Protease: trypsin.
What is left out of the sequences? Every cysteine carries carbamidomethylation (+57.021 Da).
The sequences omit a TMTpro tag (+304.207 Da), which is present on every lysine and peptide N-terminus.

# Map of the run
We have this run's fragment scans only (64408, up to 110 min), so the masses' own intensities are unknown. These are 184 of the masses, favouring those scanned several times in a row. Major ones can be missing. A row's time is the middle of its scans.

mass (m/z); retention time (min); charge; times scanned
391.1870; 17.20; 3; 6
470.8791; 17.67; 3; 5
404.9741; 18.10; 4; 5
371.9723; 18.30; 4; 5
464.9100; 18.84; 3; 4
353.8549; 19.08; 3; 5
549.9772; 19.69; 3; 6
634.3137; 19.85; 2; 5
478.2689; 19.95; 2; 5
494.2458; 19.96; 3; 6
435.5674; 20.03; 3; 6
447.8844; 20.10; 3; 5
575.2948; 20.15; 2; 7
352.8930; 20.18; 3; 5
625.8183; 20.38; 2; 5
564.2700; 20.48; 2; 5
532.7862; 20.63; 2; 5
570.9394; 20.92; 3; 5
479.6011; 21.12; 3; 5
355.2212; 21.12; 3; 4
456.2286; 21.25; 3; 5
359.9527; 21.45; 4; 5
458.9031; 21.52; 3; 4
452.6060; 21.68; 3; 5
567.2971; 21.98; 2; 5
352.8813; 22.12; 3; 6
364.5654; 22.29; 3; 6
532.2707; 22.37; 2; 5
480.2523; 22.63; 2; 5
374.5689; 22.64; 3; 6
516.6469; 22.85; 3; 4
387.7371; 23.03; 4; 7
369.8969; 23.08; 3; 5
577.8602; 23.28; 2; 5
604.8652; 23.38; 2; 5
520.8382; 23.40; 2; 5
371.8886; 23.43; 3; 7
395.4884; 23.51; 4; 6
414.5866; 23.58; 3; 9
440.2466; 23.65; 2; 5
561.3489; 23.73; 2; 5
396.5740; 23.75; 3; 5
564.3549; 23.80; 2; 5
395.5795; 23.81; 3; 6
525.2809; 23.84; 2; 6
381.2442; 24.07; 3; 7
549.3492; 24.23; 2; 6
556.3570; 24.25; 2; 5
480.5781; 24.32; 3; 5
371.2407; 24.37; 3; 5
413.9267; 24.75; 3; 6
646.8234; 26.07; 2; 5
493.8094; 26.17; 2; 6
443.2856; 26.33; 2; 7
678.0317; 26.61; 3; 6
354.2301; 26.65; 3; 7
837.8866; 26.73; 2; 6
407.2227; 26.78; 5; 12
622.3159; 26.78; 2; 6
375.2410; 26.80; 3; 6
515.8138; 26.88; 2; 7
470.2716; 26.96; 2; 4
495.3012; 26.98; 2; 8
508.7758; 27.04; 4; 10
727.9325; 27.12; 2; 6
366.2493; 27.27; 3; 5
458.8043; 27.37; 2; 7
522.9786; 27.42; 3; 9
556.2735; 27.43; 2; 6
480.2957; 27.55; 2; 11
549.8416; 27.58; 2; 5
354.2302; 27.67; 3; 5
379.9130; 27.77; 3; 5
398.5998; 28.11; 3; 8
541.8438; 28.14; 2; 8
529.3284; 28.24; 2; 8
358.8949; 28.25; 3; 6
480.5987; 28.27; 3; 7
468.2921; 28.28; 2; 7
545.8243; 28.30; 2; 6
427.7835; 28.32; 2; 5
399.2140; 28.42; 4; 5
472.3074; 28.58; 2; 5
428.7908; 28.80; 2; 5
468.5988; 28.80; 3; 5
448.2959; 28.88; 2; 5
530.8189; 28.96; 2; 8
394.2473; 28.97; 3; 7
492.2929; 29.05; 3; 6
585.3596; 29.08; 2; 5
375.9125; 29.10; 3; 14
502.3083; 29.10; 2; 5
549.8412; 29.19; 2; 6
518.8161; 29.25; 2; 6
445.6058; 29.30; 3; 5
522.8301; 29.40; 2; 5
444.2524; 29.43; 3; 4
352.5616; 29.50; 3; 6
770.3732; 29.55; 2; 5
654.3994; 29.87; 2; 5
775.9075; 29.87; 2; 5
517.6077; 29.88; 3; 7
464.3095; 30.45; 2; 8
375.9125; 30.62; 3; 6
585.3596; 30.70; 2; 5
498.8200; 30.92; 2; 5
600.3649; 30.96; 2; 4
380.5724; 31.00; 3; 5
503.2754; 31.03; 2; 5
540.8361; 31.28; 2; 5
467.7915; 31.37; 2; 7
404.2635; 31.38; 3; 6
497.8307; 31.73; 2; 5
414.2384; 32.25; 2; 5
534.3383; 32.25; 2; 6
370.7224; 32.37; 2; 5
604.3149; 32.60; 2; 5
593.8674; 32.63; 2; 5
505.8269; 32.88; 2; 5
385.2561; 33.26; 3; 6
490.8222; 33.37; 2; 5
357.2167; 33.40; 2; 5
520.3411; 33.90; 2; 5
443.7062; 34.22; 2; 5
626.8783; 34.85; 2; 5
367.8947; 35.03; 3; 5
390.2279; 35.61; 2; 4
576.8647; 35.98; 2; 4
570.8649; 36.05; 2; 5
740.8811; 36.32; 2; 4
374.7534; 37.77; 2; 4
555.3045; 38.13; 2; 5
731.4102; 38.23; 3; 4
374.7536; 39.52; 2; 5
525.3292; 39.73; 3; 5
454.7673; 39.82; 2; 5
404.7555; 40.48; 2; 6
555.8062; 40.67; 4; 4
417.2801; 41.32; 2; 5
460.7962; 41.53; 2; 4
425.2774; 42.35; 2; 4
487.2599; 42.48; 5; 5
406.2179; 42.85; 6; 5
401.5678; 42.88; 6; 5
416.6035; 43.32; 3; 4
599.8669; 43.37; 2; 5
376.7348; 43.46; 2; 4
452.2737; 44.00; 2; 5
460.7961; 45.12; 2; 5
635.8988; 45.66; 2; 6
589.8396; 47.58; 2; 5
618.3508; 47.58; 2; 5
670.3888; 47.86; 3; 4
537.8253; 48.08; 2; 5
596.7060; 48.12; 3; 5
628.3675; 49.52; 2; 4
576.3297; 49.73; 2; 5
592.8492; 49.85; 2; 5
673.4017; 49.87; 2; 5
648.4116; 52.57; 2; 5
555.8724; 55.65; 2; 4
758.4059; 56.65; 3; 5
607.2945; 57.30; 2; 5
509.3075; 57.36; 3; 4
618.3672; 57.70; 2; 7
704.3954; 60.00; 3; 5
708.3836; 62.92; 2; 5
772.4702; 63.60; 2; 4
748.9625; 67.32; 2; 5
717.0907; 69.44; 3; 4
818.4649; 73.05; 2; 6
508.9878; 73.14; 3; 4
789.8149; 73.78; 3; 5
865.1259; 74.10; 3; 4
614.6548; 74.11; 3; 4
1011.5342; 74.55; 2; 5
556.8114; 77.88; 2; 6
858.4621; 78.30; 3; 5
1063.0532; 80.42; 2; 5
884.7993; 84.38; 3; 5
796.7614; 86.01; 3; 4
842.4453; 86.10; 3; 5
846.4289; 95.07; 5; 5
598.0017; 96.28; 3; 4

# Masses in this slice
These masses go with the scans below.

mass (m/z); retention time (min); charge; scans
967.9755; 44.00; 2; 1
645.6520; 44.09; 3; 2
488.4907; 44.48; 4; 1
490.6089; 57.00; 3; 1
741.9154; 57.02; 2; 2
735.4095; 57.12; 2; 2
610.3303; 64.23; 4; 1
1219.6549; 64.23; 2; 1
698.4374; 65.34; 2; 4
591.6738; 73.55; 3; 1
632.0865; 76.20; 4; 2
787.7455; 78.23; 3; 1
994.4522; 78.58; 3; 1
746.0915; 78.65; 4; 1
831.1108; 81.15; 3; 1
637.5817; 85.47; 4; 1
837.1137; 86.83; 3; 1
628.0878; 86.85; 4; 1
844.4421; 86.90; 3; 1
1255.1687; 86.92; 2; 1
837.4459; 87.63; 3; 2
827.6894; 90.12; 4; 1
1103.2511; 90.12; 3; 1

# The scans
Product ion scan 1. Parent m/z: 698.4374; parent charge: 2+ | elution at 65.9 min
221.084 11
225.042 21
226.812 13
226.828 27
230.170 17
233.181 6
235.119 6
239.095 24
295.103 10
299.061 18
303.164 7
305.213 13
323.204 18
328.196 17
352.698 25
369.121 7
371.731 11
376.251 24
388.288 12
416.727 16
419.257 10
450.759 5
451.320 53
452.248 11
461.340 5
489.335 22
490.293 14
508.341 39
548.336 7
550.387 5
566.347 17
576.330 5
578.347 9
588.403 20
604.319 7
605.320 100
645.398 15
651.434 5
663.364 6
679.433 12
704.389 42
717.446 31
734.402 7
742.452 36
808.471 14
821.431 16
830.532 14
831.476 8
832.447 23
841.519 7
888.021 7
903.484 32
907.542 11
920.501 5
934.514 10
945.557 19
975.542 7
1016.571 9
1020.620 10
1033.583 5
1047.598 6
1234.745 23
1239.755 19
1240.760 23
Interpreted peaks: intact tag (305.21); b1 (376.25); y1 (451.32); a2 (461.34); b2 (489.34); y2-18 (548.34); y2 (566.35); b3 (588.40); y3 (679.43); b4 (717.45); y4 (808.47); b5 (830.53); y5 (907.54); b6 (945.56); y6 (1020.62)
Best candidate: ALVEIDK (secure)
Probable co-eluting peptide: NADVQAIISADKDVPHGK, charge 4, m/z 698.40; its peaks: b2 (490.29); y2 (508.34); b3 (605.32); y3 (645.40); b4 (704.39); y4 (742.45); b5 (832.45); y5 (841.52); b6 (903.48); b7 (1016.57)

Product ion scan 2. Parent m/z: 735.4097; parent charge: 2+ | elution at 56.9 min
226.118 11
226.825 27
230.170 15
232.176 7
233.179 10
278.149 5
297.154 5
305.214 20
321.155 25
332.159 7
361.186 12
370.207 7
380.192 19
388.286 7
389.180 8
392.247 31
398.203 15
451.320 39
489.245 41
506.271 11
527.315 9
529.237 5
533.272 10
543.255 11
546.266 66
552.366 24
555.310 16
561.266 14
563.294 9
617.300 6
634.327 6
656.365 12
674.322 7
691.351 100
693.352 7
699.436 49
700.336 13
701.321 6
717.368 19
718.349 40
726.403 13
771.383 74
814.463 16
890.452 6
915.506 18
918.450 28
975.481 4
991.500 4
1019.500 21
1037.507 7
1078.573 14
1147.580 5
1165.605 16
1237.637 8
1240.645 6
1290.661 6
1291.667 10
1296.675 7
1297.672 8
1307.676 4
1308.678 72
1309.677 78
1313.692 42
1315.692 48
Interpreted peaks: intact tag (305.21); b1 (392.25); y1 (451.32); a2 (527.32); y2 (552.37); b2 (555.31); y3 (699.44); parent-18(2+) (726.40); b4 (771.38); y4 (814.46); a5 (890.45); y5 (915.51); b5 (918.45); a6 (991.50); b6 (1019.50); y6 (1078.57)
Best candidate: SYTDFTK (secure)

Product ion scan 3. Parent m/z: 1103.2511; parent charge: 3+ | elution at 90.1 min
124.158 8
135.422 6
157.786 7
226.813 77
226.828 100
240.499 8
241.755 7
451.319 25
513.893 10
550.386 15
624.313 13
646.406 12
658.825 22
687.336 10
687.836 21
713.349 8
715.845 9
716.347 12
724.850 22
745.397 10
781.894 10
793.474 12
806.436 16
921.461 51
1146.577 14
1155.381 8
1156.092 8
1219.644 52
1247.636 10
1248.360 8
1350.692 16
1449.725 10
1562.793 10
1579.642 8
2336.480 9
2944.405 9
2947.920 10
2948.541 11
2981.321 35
Interpreted peaks: y1 (451.32); y2 (550.39); b3 (646.41); y4 (793.47); b4 (806.44); b5 (921.46); b7 (1146.58); y8 (1219.64); b8 (1247.64); y9 (1350.69)
Best candidate: DLLCDPQTSGGLLLAVMPEAENEVK (probable)

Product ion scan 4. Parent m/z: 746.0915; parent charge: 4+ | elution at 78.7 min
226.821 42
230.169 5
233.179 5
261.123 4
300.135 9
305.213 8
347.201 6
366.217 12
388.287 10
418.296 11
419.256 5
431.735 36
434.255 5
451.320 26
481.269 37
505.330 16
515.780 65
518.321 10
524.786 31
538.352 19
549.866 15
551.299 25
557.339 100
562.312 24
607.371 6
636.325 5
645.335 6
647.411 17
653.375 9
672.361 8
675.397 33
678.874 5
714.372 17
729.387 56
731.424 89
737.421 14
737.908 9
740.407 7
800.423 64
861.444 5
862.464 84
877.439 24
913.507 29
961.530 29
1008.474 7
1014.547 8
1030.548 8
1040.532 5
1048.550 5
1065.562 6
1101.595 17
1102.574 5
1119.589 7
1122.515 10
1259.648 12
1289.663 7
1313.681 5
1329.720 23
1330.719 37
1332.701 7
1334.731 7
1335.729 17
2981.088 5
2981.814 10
Interpreted peaks: intact tag (305.21); y1 (451.32); y2 (538.35); y3 (653.38); b3 (714.37); y4 (740.41); b4 (877.44); b5 (1008.47); b6 (1122.52)
Best candidate: FDFYMNPGMSESQDSGSGSDSK (probable)

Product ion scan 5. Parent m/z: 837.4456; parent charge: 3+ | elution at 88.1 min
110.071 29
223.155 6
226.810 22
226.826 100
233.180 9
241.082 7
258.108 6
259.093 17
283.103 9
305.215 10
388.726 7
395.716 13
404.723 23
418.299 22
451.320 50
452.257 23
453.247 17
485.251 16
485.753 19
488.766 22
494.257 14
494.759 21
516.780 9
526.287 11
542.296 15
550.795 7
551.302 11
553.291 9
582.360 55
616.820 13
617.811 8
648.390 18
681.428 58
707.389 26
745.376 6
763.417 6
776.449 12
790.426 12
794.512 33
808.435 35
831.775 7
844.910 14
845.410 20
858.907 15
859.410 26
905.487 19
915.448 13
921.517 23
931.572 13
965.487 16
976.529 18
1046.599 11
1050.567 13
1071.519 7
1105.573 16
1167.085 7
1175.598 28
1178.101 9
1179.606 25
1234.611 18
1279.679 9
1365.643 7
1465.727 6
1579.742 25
Interpreted peaks: immonium H (110.07); intact tag (305.22); b1 (418.30); y1 (451.32); y2 (582.36); b3 (648.39); y3 (681.43); b4 (776.45); y4 (794.51); parent-17(3+) (831.78); b12(2+) (858.91); b12(2+) iso1 (859.41); b5 (905.49); b13(2+) (915.45); y5 (931.57); b6 (976.53); y6 (1046.60); b7 (1105.57); b8 (1234.61); b9 (1365.64); b11 (1579.74)
Best candidate: ITEQEAQ(deam)EMVDHLVMK (secure)

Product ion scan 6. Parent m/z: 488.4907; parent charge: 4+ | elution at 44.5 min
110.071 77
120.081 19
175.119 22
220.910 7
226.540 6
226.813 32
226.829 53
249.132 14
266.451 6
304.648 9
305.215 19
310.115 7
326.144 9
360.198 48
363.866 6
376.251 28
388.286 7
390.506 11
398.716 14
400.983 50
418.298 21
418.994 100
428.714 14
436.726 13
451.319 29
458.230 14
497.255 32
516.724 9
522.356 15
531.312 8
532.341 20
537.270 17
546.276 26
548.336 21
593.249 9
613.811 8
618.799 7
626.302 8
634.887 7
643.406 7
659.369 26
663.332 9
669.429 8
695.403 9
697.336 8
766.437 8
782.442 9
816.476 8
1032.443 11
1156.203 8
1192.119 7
Interpreted peaks: immonium H (110.07); immonium F (120.08); y1 (175.12); y4(2+) (249.13); y5-18(2+) (304.65); intact tag (305.22); y3 (360.20); b1 (418.30); y4 (497.26); y9(2+) (516.72); b2 (532.34); b7-18(2+) (537.27); b7(2+) (546.28); y10(2+) (593.25); b8-18(2+) (618.80); y5 (626.30); b9(2+) (663.33); y6 (697.34); b4 (766.44); y9 (1032.44)
Best candidate: LNFSH(ox)GDYAEHGQR (uncertain)

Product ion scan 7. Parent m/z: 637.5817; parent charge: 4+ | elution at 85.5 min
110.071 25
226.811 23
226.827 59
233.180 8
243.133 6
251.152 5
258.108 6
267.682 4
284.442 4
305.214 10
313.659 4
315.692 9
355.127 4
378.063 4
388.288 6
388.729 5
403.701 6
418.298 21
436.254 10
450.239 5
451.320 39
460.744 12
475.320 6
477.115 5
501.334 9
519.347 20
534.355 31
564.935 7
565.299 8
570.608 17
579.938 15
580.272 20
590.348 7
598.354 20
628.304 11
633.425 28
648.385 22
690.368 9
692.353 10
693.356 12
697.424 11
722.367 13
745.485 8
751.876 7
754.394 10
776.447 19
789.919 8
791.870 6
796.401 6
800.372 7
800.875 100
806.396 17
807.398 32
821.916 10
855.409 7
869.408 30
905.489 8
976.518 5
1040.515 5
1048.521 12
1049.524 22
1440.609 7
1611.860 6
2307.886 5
Compared with scan 5, the neutral mass is about 36.98 Da heavier. The peaks in common include scan 5's b1, b3, b4, b5, b6 and y1.
Interpreted peaks: immonium H (110.07); intact tag (305.21); b1 (418.30); y1 (451.32); b2-18 (501.33); b2 (519.35); y2-64 (534.36); y2 (598.35); y3-64 (633.43); b3 (648.39); y9-64(2+) (690.37); y3 (697.42); y9(2+) (722.37); b4 (776.45); y11-64(2+) (789.92); y11(2+) (821.92); b12(2+) (869.41); b5 (905.49); b6 (976.52)
Best candidate: ITEQEAQEMVDHLVM(ox)K and a sodium ion in place of a proton (+21.982 Da), position not fixed by the fragments (probable)

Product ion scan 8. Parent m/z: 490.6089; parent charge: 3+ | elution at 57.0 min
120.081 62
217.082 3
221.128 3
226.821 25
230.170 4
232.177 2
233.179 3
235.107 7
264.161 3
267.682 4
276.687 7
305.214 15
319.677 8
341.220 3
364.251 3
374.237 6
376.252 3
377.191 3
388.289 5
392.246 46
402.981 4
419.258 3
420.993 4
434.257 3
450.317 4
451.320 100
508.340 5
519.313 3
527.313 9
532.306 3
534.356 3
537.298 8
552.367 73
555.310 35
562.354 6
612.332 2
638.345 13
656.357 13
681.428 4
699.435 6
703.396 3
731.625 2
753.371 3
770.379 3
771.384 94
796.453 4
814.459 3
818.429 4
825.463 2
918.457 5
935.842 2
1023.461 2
Same neutral mass as scan 2, in a different charge state and at about the same time. The peaks in common include that scan's b1, b2, b4, b5, y1, y2, y3 and y4.
Interpreted peaks: immonium F (120.08); int TD (217.08); y2-18(2+) (267.68); y2(2+) (276.69); intact tag (305.21); y3-18(2+) (341.22); a1 (364.25); b1 (392.25); y1 (451.32); a2 (527.31); y2-18 (534.36); b2-18 (537.30); y2 (552.37); b2 (555.31); b3-18 (638.35); b3 (656.36); y3-18 (681.43); y3 (699.44); b4-18 (753.37); b4 (771.38); y4-18 (796.45); y4 (814.46); b5 (918.46)
Best candidate: SYTDFTK (secure)

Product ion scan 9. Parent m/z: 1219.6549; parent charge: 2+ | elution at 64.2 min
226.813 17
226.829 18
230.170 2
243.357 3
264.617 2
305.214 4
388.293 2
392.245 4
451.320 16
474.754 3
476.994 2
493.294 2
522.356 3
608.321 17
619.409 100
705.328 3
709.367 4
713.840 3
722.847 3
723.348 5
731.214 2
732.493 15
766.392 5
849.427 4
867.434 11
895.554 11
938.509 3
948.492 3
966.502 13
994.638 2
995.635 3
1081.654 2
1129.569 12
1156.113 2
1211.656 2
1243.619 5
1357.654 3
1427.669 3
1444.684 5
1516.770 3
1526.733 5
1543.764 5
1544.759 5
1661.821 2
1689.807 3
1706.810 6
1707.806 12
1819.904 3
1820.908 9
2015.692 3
Interpreted peaks: intact tag (305.21); b1 (392.25); y1 (451.32); b2 (493.29); y2 (522.36); b3 (608.32); y3 (619.41); b4 (709.37); y4 (732.49); b5 (766.39); b6-18 (849.43); b6 (867.43); y5 (895.55); a7 (938.51); b7-18 (948.49); b7 (966.50); y7 (1081.65); b8 (1129.57); b9 (1243.62); b10 (1357.65); b11-17 (1427.67); b11 (1444.68); b12-17 (1526.73); b12 (1543.76); b12 iso1 (1544.76); b13-17 (1689.81); b13 (1706.81); b13 iso1 (1707.81); b14 (1819.90)
Best candidate: STDTGTVYNNSVYIPAK (secure)

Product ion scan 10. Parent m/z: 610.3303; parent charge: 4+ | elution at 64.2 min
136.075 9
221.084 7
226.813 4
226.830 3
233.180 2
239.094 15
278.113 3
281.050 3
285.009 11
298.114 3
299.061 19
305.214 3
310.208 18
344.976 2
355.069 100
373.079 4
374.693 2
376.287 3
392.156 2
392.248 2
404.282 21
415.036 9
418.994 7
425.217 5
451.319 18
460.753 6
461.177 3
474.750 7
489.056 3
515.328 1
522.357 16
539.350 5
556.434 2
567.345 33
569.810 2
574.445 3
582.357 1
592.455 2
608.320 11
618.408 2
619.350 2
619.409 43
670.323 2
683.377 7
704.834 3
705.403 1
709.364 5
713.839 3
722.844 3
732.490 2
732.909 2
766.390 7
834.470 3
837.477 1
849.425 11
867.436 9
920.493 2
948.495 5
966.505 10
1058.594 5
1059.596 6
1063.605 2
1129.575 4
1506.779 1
The same neutral mass as scan 9, at another charge and at about the same time. Shared peaks include scan 9's b5, b6, b7, b8, y1, y2, y3 and y4.
Interpreted peaks: immonium Y (136.08); intact tag (305.21); y3(2+) (310.21); int YNN (392.16); b1 (392.25); y1 (451.32); y2 (522.36); b3 (608.32); y3 (619.41); b4 (709.36); y4 (732.49); b5 (766.39); b6-18 (849.43); b6 (867.44); b7-18 (948.50); b7 (966.51); b8 (1129.58)
Best candidate: STDTGTVYNNSVYIPAK (secure)

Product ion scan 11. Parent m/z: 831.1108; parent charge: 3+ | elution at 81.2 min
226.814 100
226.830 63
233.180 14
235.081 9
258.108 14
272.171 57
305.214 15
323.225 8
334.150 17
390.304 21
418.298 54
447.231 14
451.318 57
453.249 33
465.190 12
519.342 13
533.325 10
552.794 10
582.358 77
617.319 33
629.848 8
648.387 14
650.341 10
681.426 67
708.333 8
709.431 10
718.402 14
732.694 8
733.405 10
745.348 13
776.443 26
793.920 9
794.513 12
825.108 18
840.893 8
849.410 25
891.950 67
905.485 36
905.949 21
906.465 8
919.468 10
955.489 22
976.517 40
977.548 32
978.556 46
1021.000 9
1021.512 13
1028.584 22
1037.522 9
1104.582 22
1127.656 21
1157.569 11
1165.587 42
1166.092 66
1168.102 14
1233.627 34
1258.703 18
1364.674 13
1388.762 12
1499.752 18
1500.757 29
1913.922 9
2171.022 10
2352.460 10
Against scan 5, the neutral mass is about 19.00 Da lighter. Shared peaks include scan 5's b3, b4, b5, b6, y1, y2, y3 and y4. Moved by the same mass, divided by the ion's charge: scan 5's b12(2+) to 849.41, b13(2+) to 905.95.
Interpreted peaks: int D(-h2o)H (235.08); int EQ (258.11); intact tag (305.21); int VD(-h2o)H (334.15); a1 (390.30); b1 (418.30); int VD(-h2o)HL (447.23); y1 (451.32); int MVD(-h2o)H (465.19); b2 (519.34); y2 (582.36); y8(2+) (629.85); b3 (648.39); y3 (681.43); b4 (776.44); y11(2+) (793.92); y4 (794.51); parent-18(3+) (825.11); b12-17(2+) (840.89); b12(2+) (849.41); b5 (905.49); b13(2+) (905.95); b14(2+) (955.49); b6 (976.52); b15(2+) (1021.00); y6 (1028.58); y15(2+) (1037.52); b7 (1104.58); y7 (1127.66); b8 (1233.63); y8 (1258.70); b9 (1364.67)
Best candidate: ITEQEAQEMVD(-h2o)HLVMK (probable)

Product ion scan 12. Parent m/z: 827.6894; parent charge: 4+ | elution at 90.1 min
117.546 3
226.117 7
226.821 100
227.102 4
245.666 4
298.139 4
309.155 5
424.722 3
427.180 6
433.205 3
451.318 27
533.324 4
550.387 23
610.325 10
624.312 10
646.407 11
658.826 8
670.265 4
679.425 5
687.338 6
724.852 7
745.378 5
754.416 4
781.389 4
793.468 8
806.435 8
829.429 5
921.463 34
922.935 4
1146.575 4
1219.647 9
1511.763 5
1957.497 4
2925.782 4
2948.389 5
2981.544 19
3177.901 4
Same neutral mass as scan 3, in a different charge state and at about the same time. Recurring here: that scan's b3, b4, b5, b7, y1, y2, y4 and y8.
Interpreted peaks: int PEA (298.14); int PEAE (427.18); y1 (451.32); b2 (533.32); y2 (550.39); y8(2+) (610.33); b3 (646.41); int PEAENE (670.27); y3 (679.43); y4 (793.47); b4 (806.44); b5 (921.46); b7 (1146.58); y8 (1219.65)
Best candidate: DLLCDPQTSGGLLLAVMPEAENEVK (probable)

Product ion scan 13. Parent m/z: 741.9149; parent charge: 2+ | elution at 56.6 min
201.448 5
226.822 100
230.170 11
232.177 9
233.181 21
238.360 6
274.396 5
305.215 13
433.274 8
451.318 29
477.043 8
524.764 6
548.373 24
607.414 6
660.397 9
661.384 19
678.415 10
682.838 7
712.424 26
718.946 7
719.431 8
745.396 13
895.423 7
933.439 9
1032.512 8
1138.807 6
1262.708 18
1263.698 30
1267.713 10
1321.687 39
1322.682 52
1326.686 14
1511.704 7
Interpreted peaks: none
Best candidate: unassigned

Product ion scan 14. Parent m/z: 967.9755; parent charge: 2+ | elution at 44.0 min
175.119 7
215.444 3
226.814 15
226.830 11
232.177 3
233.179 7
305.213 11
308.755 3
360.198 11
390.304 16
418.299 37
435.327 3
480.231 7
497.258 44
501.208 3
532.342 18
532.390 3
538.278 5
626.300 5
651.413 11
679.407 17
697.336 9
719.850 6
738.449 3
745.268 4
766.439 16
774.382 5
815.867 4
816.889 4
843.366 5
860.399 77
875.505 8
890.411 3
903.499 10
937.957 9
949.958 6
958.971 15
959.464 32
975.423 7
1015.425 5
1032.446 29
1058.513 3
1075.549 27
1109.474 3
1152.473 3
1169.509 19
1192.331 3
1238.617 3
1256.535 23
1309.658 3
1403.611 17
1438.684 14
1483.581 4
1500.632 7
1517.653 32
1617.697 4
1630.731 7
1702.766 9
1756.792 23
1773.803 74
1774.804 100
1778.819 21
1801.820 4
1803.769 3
Interpreted peaks: y1 (175.12); intact tag (305.21); y3 (360.20); a1 (390.30); b1 (418.30); y4-17 (480.23); y4 (497.26); int YAEH (501.21); b2 (532.34); b7(2+) (538.28); y5 (626.30); a3 (651.41); b3 (679.41); y6 (697.34); b10(2+) (719.85); a4 (738.45); b4 (766.44); b12(2+) (816.89); y7-17 (843.37); y7 (860.40); a5 (875.51); b5 (903.50); parent-18(2+) (958.97); parent-17(2+) (959.46); y8 (975.42); y9-17 (1015.43); y9 (1032.45); b7-17 (1058.51); b7 (1075.55); y10-17 (1152.47); y10 (1169.51); b8 (1238.62); y11 (1256.54); b9 (1309.66); y12 (1403.61); b10 (1438.68); y13-17 (1500.63); y13 (1517.65)
Best candidate: LNFSHGDYAEHGQR (secure)

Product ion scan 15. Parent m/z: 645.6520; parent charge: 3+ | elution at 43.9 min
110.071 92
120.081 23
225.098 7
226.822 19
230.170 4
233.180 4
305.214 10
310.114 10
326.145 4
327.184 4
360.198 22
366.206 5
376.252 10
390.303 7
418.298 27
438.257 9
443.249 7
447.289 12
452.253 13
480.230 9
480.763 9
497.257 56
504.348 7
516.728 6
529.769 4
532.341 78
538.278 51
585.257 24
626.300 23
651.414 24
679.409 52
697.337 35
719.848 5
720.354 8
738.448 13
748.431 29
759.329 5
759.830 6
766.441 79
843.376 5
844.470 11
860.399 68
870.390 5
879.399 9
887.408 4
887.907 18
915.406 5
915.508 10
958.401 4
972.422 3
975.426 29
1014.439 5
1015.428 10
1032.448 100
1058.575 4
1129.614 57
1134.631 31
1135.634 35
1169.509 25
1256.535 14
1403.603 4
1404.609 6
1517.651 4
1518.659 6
Same neutral mass as scan 14, at another charge and at about the same time. Shared peaks include that scan's y6, y7, y8, y9, y10, y11, y12 and y13.
Interpreted peaks: immonium H (110.07); immonium F (120.08); int SH (225.10); intact tag (305.21); int HGD (310.11); y3 (360.20); a1 (390.30); b1 (418.30); b5-18(2+) (443.25); b5(2+) (452.25); y4-17 (480.23); b6(2+) (480.76); y4 (497.26); a2 (504.35); y9(2+) (516.73); b7-17(2+) (529.77); b2 (532.34); b7(2+) (538.28); y10(2+) (585.26); y5 (626.30); a3 (651.41); b3 (679.41); y6 (697.34); b10(2+) (719.85); b10(2+) iso1 (720.35); a4 (738.45); b4-18 (748.43); y13(2+) (759.33); y13(2+) iso1 (759.83); b4 (766.44); y7-17 (843.38); y7 (860.40); y8-17 (958.40); y8 (975.43); y9-18 (1014.44); y9-17 (1015.43); y9 (1032.45); y10 (1169.51); y11 (1256.54); y12 (1403.60); y12 iso1 (1404.61); y13 (1517.65); y13 iso1 (1518.66)
Best candidate: LNFSHGDYAEHGQR (secure)

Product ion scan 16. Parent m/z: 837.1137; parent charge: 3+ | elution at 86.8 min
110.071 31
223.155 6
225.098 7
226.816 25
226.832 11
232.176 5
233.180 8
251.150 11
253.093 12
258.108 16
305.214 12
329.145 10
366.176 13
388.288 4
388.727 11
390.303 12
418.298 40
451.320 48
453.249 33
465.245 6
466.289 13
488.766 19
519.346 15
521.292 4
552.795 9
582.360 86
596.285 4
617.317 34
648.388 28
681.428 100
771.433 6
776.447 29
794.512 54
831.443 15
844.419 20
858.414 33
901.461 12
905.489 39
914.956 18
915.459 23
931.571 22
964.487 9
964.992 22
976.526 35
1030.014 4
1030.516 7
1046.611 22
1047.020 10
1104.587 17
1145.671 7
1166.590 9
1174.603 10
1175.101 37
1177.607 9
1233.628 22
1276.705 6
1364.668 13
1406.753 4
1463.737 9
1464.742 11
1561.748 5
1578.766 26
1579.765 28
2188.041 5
Compared with scan 5, the neutral mass is about 1.00 Da lighter. Shared peaks include scan 5's b4, b5, b6, y1, y2, y3, y4 and y5. Shifted by that mass, divided by the ion's charge: scan 5's b7 to 1104.59, b8 to 1233.63, b9 to 1364.67, b11 to 1578.77, b12(2+) to 858.41.
Interpreted peaks: immonium H (110.07); int HL-28 (223.16); int DH-28 (225.10); int HL (251.15); int DH (253.09); int EQ (258.11); intact tag (305.21); int QEA (329.15); int DHL (366.18); a1 (390.30); b1 (418.30); y1 (451.32); int VDHL (465.25); y5(2+) (466.29); b2 (519.35); y2 (582.36); b3 (648.39); y3 (681.43); b4 (776.45); y4 (794.51); parent-17(3+) (831.44); b12(2+) (858.41); b5 (905.49); b13(2+) (914.96); b13(2+) iso1 (915.46); y5 (931.57); b14(2+) (964.49); b6 (976.53); b15(2+) (1030.01); b15(2+) iso1 (1030.52); b7 (1104.59); y7 (1145.67); b8 (1233.63); y8 (1276.71); b9 (1364.67); b10 (1463.74); b10 iso1 (1464.74); b11-17 (1561.75); b11 (1578.77); b11 iso1 (1579.77)
Best candidate: ITEQEAQEMVDHLVMK (secure)

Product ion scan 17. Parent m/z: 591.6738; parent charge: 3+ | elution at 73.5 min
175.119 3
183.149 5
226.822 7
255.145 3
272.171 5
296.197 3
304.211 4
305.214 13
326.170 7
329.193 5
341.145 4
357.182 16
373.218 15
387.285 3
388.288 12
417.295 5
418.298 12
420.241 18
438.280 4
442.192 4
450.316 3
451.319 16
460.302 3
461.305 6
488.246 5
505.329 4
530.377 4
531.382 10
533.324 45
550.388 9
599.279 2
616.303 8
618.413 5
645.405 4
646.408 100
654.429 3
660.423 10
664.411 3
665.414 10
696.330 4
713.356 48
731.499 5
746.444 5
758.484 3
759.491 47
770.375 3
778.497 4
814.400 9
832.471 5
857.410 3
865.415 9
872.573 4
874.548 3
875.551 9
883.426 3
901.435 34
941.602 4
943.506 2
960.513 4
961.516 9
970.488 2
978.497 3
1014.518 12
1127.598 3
Interpreted peaks: y1 (175.12); y2-17 (255.15); y2 (272.17); intact tag (305.21); int PQD (341.15); y6(2+) (357.18); y3 (373.22); b1 (420.24); int TPQD (442.19); y4 (488.25); a2 (505.33); b2 (533.32); y5-17 (599.28); y5 (616.30); a3 (618.41); b3 (646.41); y6-17 (696.33); y6 (713.36); a4 (731.50); b4 (759.49); y7 (814.40); b5 (872.57); y8-18 (883.43); y8 (901.44); b6-18 (941.60); y9 (1014.52); y10 (1127.60)
Best candidate: DILIISTPQDTPR (secure)

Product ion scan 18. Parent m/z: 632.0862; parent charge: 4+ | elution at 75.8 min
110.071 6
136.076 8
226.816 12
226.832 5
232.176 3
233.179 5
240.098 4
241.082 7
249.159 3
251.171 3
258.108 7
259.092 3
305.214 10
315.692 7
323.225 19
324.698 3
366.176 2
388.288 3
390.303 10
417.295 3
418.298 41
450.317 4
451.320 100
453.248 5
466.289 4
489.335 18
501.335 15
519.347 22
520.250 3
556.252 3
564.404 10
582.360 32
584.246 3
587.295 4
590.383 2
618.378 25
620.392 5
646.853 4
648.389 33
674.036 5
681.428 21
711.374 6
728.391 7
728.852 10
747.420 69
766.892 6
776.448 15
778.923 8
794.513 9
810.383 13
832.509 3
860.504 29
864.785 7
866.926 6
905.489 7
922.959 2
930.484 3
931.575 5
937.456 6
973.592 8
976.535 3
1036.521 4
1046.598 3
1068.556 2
Against scan 16, this peptide measures about 16.00 Da heavier. Recurring here: that scan's b5, b6, y1, y2, y3, y4, y5 and y5(2+). Shifted by that mass, divided by the ion's charge: scan 16's b13(2+) to 922.96.
Interpreted peaks: immonium H (110.07); int EQ-18 (240.10); int EQ (258.11); intact tag (305.21); int DHL (366.18); a1 (390.30); b1 (418.30); y1 (451.32); y5(2+) (466.29); b2-18 (501.34); b2 (519.35); y2 (582.36); a3 (620.39); y8(2+) (646.85); b3 (648.39); y3 (681.43); y9(2+) (711.37); y10-17(2+) (766.89); b4 (776.45); y4 (794.51); y12-17(2+) (866.93); b5 (905.49); b13(2+) (922.96); y5 (931.58); b6 (976.54); y6 (1046.60)
Best candidate: ITEQEAQEM(ox)VDHLVMK (secure)

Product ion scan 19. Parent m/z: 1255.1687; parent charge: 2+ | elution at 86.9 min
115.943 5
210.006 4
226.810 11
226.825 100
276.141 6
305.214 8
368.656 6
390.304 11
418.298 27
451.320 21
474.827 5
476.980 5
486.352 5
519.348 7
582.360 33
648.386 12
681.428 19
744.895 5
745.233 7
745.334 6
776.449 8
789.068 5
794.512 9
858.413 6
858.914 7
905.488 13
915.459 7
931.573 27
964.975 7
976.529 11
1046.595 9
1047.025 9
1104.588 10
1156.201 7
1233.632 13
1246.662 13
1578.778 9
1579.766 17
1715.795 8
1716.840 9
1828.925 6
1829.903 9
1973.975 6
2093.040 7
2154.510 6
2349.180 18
The same neutral mass as scan 16, in a different charge state and at about the same time. Shared peaks include that scan's b8, b11, b12(2+), y1, y2, y3, y4 and y5.
Interpreted peaks: intact tag (305.21); a1 (390.30); b1 (418.30); y1 (451.32); b2 (519.35); y2 (582.36); b3 (648.39); y3 (681.43); b4 (776.45); y4 (794.51); b12(2+) (858.41); b12(2+) iso1 (858.91); b5 (905.49); y5 (931.57); b6 (976.53); y6 (1046.60); b7 (1104.59); b8 (1233.63); parent-17(2+) (1246.66); b11 (1578.78); y12-17 (1716.84); b13 (1828.93); y14-17 (1973.98)
Best candidate: ITEQEAQEMVDHLVMK (secure)

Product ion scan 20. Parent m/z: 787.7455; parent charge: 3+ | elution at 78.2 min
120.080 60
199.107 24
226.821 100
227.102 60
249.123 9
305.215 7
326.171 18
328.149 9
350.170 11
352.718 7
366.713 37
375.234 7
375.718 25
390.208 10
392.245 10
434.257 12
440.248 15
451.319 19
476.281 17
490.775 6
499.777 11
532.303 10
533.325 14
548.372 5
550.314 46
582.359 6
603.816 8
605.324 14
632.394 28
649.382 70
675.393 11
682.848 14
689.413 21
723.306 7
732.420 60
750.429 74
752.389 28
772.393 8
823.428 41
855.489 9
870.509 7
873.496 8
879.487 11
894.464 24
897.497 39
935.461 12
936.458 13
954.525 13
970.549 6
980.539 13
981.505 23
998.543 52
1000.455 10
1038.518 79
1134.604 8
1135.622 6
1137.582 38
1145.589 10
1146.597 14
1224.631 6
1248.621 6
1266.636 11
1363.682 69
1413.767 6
Interpreted peaks: immonium F (120.08); int TP (199.11); int PE (227.10); int TF (249.12); intact tag (305.22); int PEV (326.17); int TPE (328.15); int TFT (350.17); y3 (375.23); b1 (392.25); y4 (476.28); b3-18 (532.30); b3 (550.31); y5 (605.32); b4 (649.38); b5-18 (732.42); b5 (750.43); y6 (752.39); y7 (823.43); b6-18 (879.49); y8 (894.46); b6 (897.50); a7 (970.55); b7-18 (980.54); y9 (981.51); b7 (998.54); y10 (1038.52); y11 (1137.58); b9 (1224.63); y12-18 (1248.62); y12 (1266.64); y13 (1363.68)
Best candidate: SGTVTFTPEVGSAAFETSLR (secure)

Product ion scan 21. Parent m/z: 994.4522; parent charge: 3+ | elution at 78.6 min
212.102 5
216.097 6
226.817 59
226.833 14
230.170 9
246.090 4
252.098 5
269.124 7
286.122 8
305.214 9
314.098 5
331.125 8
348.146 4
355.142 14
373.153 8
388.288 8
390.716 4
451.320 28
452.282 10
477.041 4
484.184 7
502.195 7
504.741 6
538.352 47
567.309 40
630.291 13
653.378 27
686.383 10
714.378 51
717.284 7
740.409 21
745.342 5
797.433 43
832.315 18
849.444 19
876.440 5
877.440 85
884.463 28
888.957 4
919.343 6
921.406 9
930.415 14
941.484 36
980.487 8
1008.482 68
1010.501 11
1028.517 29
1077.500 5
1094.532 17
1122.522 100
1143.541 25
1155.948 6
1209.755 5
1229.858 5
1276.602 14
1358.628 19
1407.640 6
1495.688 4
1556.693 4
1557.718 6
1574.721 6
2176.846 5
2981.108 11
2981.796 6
The same neutral mass as scan 4, at another charge and at about the same time. Recurring here: scan 4's b3, b4, b5, b6, y1, y2, y3 and y4.
Interpreted peaks: int NP (212.10); int SQ (216.10); int MN (246.09); int NPG (269.12); int PGM (286.12); intact tag (305.21); int SQD (331.13); int PGMS (373.15); y1 (451.32); b1 (452.28); int PGMSE (502.20); y2 (538.35); b2 (567.31); y3 (653.38); a3 (686.38); b3 (714.38); y4 (740.41); y5 (797.43); a4 (849.44); b4 (877.44); y6 (884.46); y16-18(2+) (921.41); y16(2+) (930.42); y7 (941.48); a5 (980.49); b5 (1008.48); y8-18 (1010.50); y8 (1028.52); a6 (1094.53); b6 (1122.52); y9 (1143.54); b8 (1276.60); y11 (1358.63); b9 (1407.64); y13-18 (1556.69); y13 (1574.72)
Best candidate: FDFYMNPGMSESQDSGSGSDSK (secure)

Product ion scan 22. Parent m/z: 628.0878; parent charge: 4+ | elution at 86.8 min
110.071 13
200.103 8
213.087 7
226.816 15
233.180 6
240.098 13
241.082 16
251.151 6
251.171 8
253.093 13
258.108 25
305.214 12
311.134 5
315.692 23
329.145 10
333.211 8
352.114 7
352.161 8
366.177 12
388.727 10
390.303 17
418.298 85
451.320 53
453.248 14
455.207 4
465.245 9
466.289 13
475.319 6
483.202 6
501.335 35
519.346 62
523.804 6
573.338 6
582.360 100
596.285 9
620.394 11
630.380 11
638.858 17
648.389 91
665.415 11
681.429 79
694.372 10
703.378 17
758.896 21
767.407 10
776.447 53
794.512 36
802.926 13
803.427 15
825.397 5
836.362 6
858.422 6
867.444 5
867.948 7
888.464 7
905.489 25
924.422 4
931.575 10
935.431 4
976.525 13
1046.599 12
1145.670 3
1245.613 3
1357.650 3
Same neutral mass as scan 19, in a different charge state and at about the same time. Shared peaks include that scan's b6, b12(2+), y1, y2, y3, y4, y5 and y6.
Interpreted peaks: immonium H (110.07); int AQ (200.10); int EQ-18 (240.10); int HL (251.15); int DH (253.09); int EQ (258.11); intact tag (305.21); int QEA-18 (311.13); int QEA (329.15); int VDH (352.16); int DHL (366.18); a1 (390.30); b1 (418.30); y1 (451.32); int VDHL (465.25); y5(2+) (466.29); int MVDH (483.20); b2-18 (501.34); b2 (519.35); y6(2+) (523.80); y7(2+) (573.34); y2 (582.36); a3 (620.39); b3-18 (630.38); y8(2+) (638.86); b3 (648.39); y3 (681.43); y9-18(2+) (694.37); y9(2+) (703.38); y10-17(2+) (758.90); y10(2+) (767.41); b4 (776.45); y4 (794.51); y11(2+) (802.93); y11(2+) iso1 (803.43); b12(2+) (858.42); y12(2+) (867.44); y12(2+) iso1 (867.95); b5-17 (888.46); b5 (905.49); y5 (931.58); b6 (976.53); y6 (1046.60); y7 (1145.67)
Best candidate: ITEQEAQEMVDHLVMK (secure)

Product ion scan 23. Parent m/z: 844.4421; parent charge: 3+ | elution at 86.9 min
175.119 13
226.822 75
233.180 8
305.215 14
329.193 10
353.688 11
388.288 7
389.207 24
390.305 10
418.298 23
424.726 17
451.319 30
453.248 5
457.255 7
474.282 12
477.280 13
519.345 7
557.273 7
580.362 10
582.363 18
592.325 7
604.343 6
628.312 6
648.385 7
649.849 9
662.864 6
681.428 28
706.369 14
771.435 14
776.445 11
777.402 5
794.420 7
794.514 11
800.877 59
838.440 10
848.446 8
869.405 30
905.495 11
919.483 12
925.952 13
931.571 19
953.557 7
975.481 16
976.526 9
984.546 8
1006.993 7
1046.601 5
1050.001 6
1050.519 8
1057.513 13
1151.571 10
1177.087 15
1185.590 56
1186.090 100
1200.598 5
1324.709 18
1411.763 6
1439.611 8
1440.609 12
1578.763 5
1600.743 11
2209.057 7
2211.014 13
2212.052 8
Against scan 7, the neutral mass is about 15.99 Da lighter. Recurring here: scan 7's b1, b2, b3, b4, b5, b6, b12(2+) and y1. Shifted by that mass: that scan's y2 to 582.36, y3 to 681.43.
Interpreted peaks: intact tag (305.22); a1 (390.31); b1 (418.30); y1 (451.32); b2 (519.35); y2 (582.36); b3 (648.39); y3 (681.43); b4 (776.45); y4 (794.51); parent-18(3+) (838.44); b12(2+) (869.41); b5 (905.50); b13(2+) (925.95); y5 (931.57); b14(2+) (975.48); b6 (976.53); y14(2+) (1006.99); y6 (1046.60); y15(2+) (1057.51); b11 (1600.74)
Best candidate: ITEQEAQEMVDHLVMK + a sodium ion in place of a proton (+21.982 Da) (site open) (probable)

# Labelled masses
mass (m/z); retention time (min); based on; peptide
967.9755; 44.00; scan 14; LNFSHGDYAEHGQR
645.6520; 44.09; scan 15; LNFSHGDYAEHGQR
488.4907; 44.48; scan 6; LNFSH(ox)GDYAEHGQR (uncertain)
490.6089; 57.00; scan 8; SYTDFTK
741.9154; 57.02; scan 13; unknown
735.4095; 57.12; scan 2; SYTDFTK
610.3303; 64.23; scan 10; STDTGTVYNNSVYIPAK
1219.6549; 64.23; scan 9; STDTGTVYNNSVYIPAK
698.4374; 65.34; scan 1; ALVEIDK
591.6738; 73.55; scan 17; DILIISTPQDTPR
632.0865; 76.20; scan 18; ITEQEAQEM(ox)VDHLVMK
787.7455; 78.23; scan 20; SGTVTFTPEVGSAAFETSLR
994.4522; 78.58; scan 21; FDFYMNPGMSESQDSGSGSDSK
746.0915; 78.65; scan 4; FDFYMNPGMSESQDSGSGSDSK
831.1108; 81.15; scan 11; ITEQEAQEMVD(-h2o)HLVMK
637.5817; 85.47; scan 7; ITEQEAQEMVDHLVM(ox)K, carrying a sodium ion in place of a proton (+21.982 Da) at an undetermined site
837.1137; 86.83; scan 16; ITEQEAQEMVDHLVMK
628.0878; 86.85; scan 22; ITEQEAQEMVDHLVMK
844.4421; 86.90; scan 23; ITEQEAQEMVDHLVMK and a sodium ion in place of a proton (+21.982 Da), position not fixed by the fragments
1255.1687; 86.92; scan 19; ITEQEAQEMVDHLVMK
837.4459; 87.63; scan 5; ITEQEAQ(deam)EMVDHLVMK
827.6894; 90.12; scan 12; DLLCDPQTSGGLLLAVMPEAENEVK
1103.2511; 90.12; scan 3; DLLCDPQTSGGLLLAVMPEAENEVK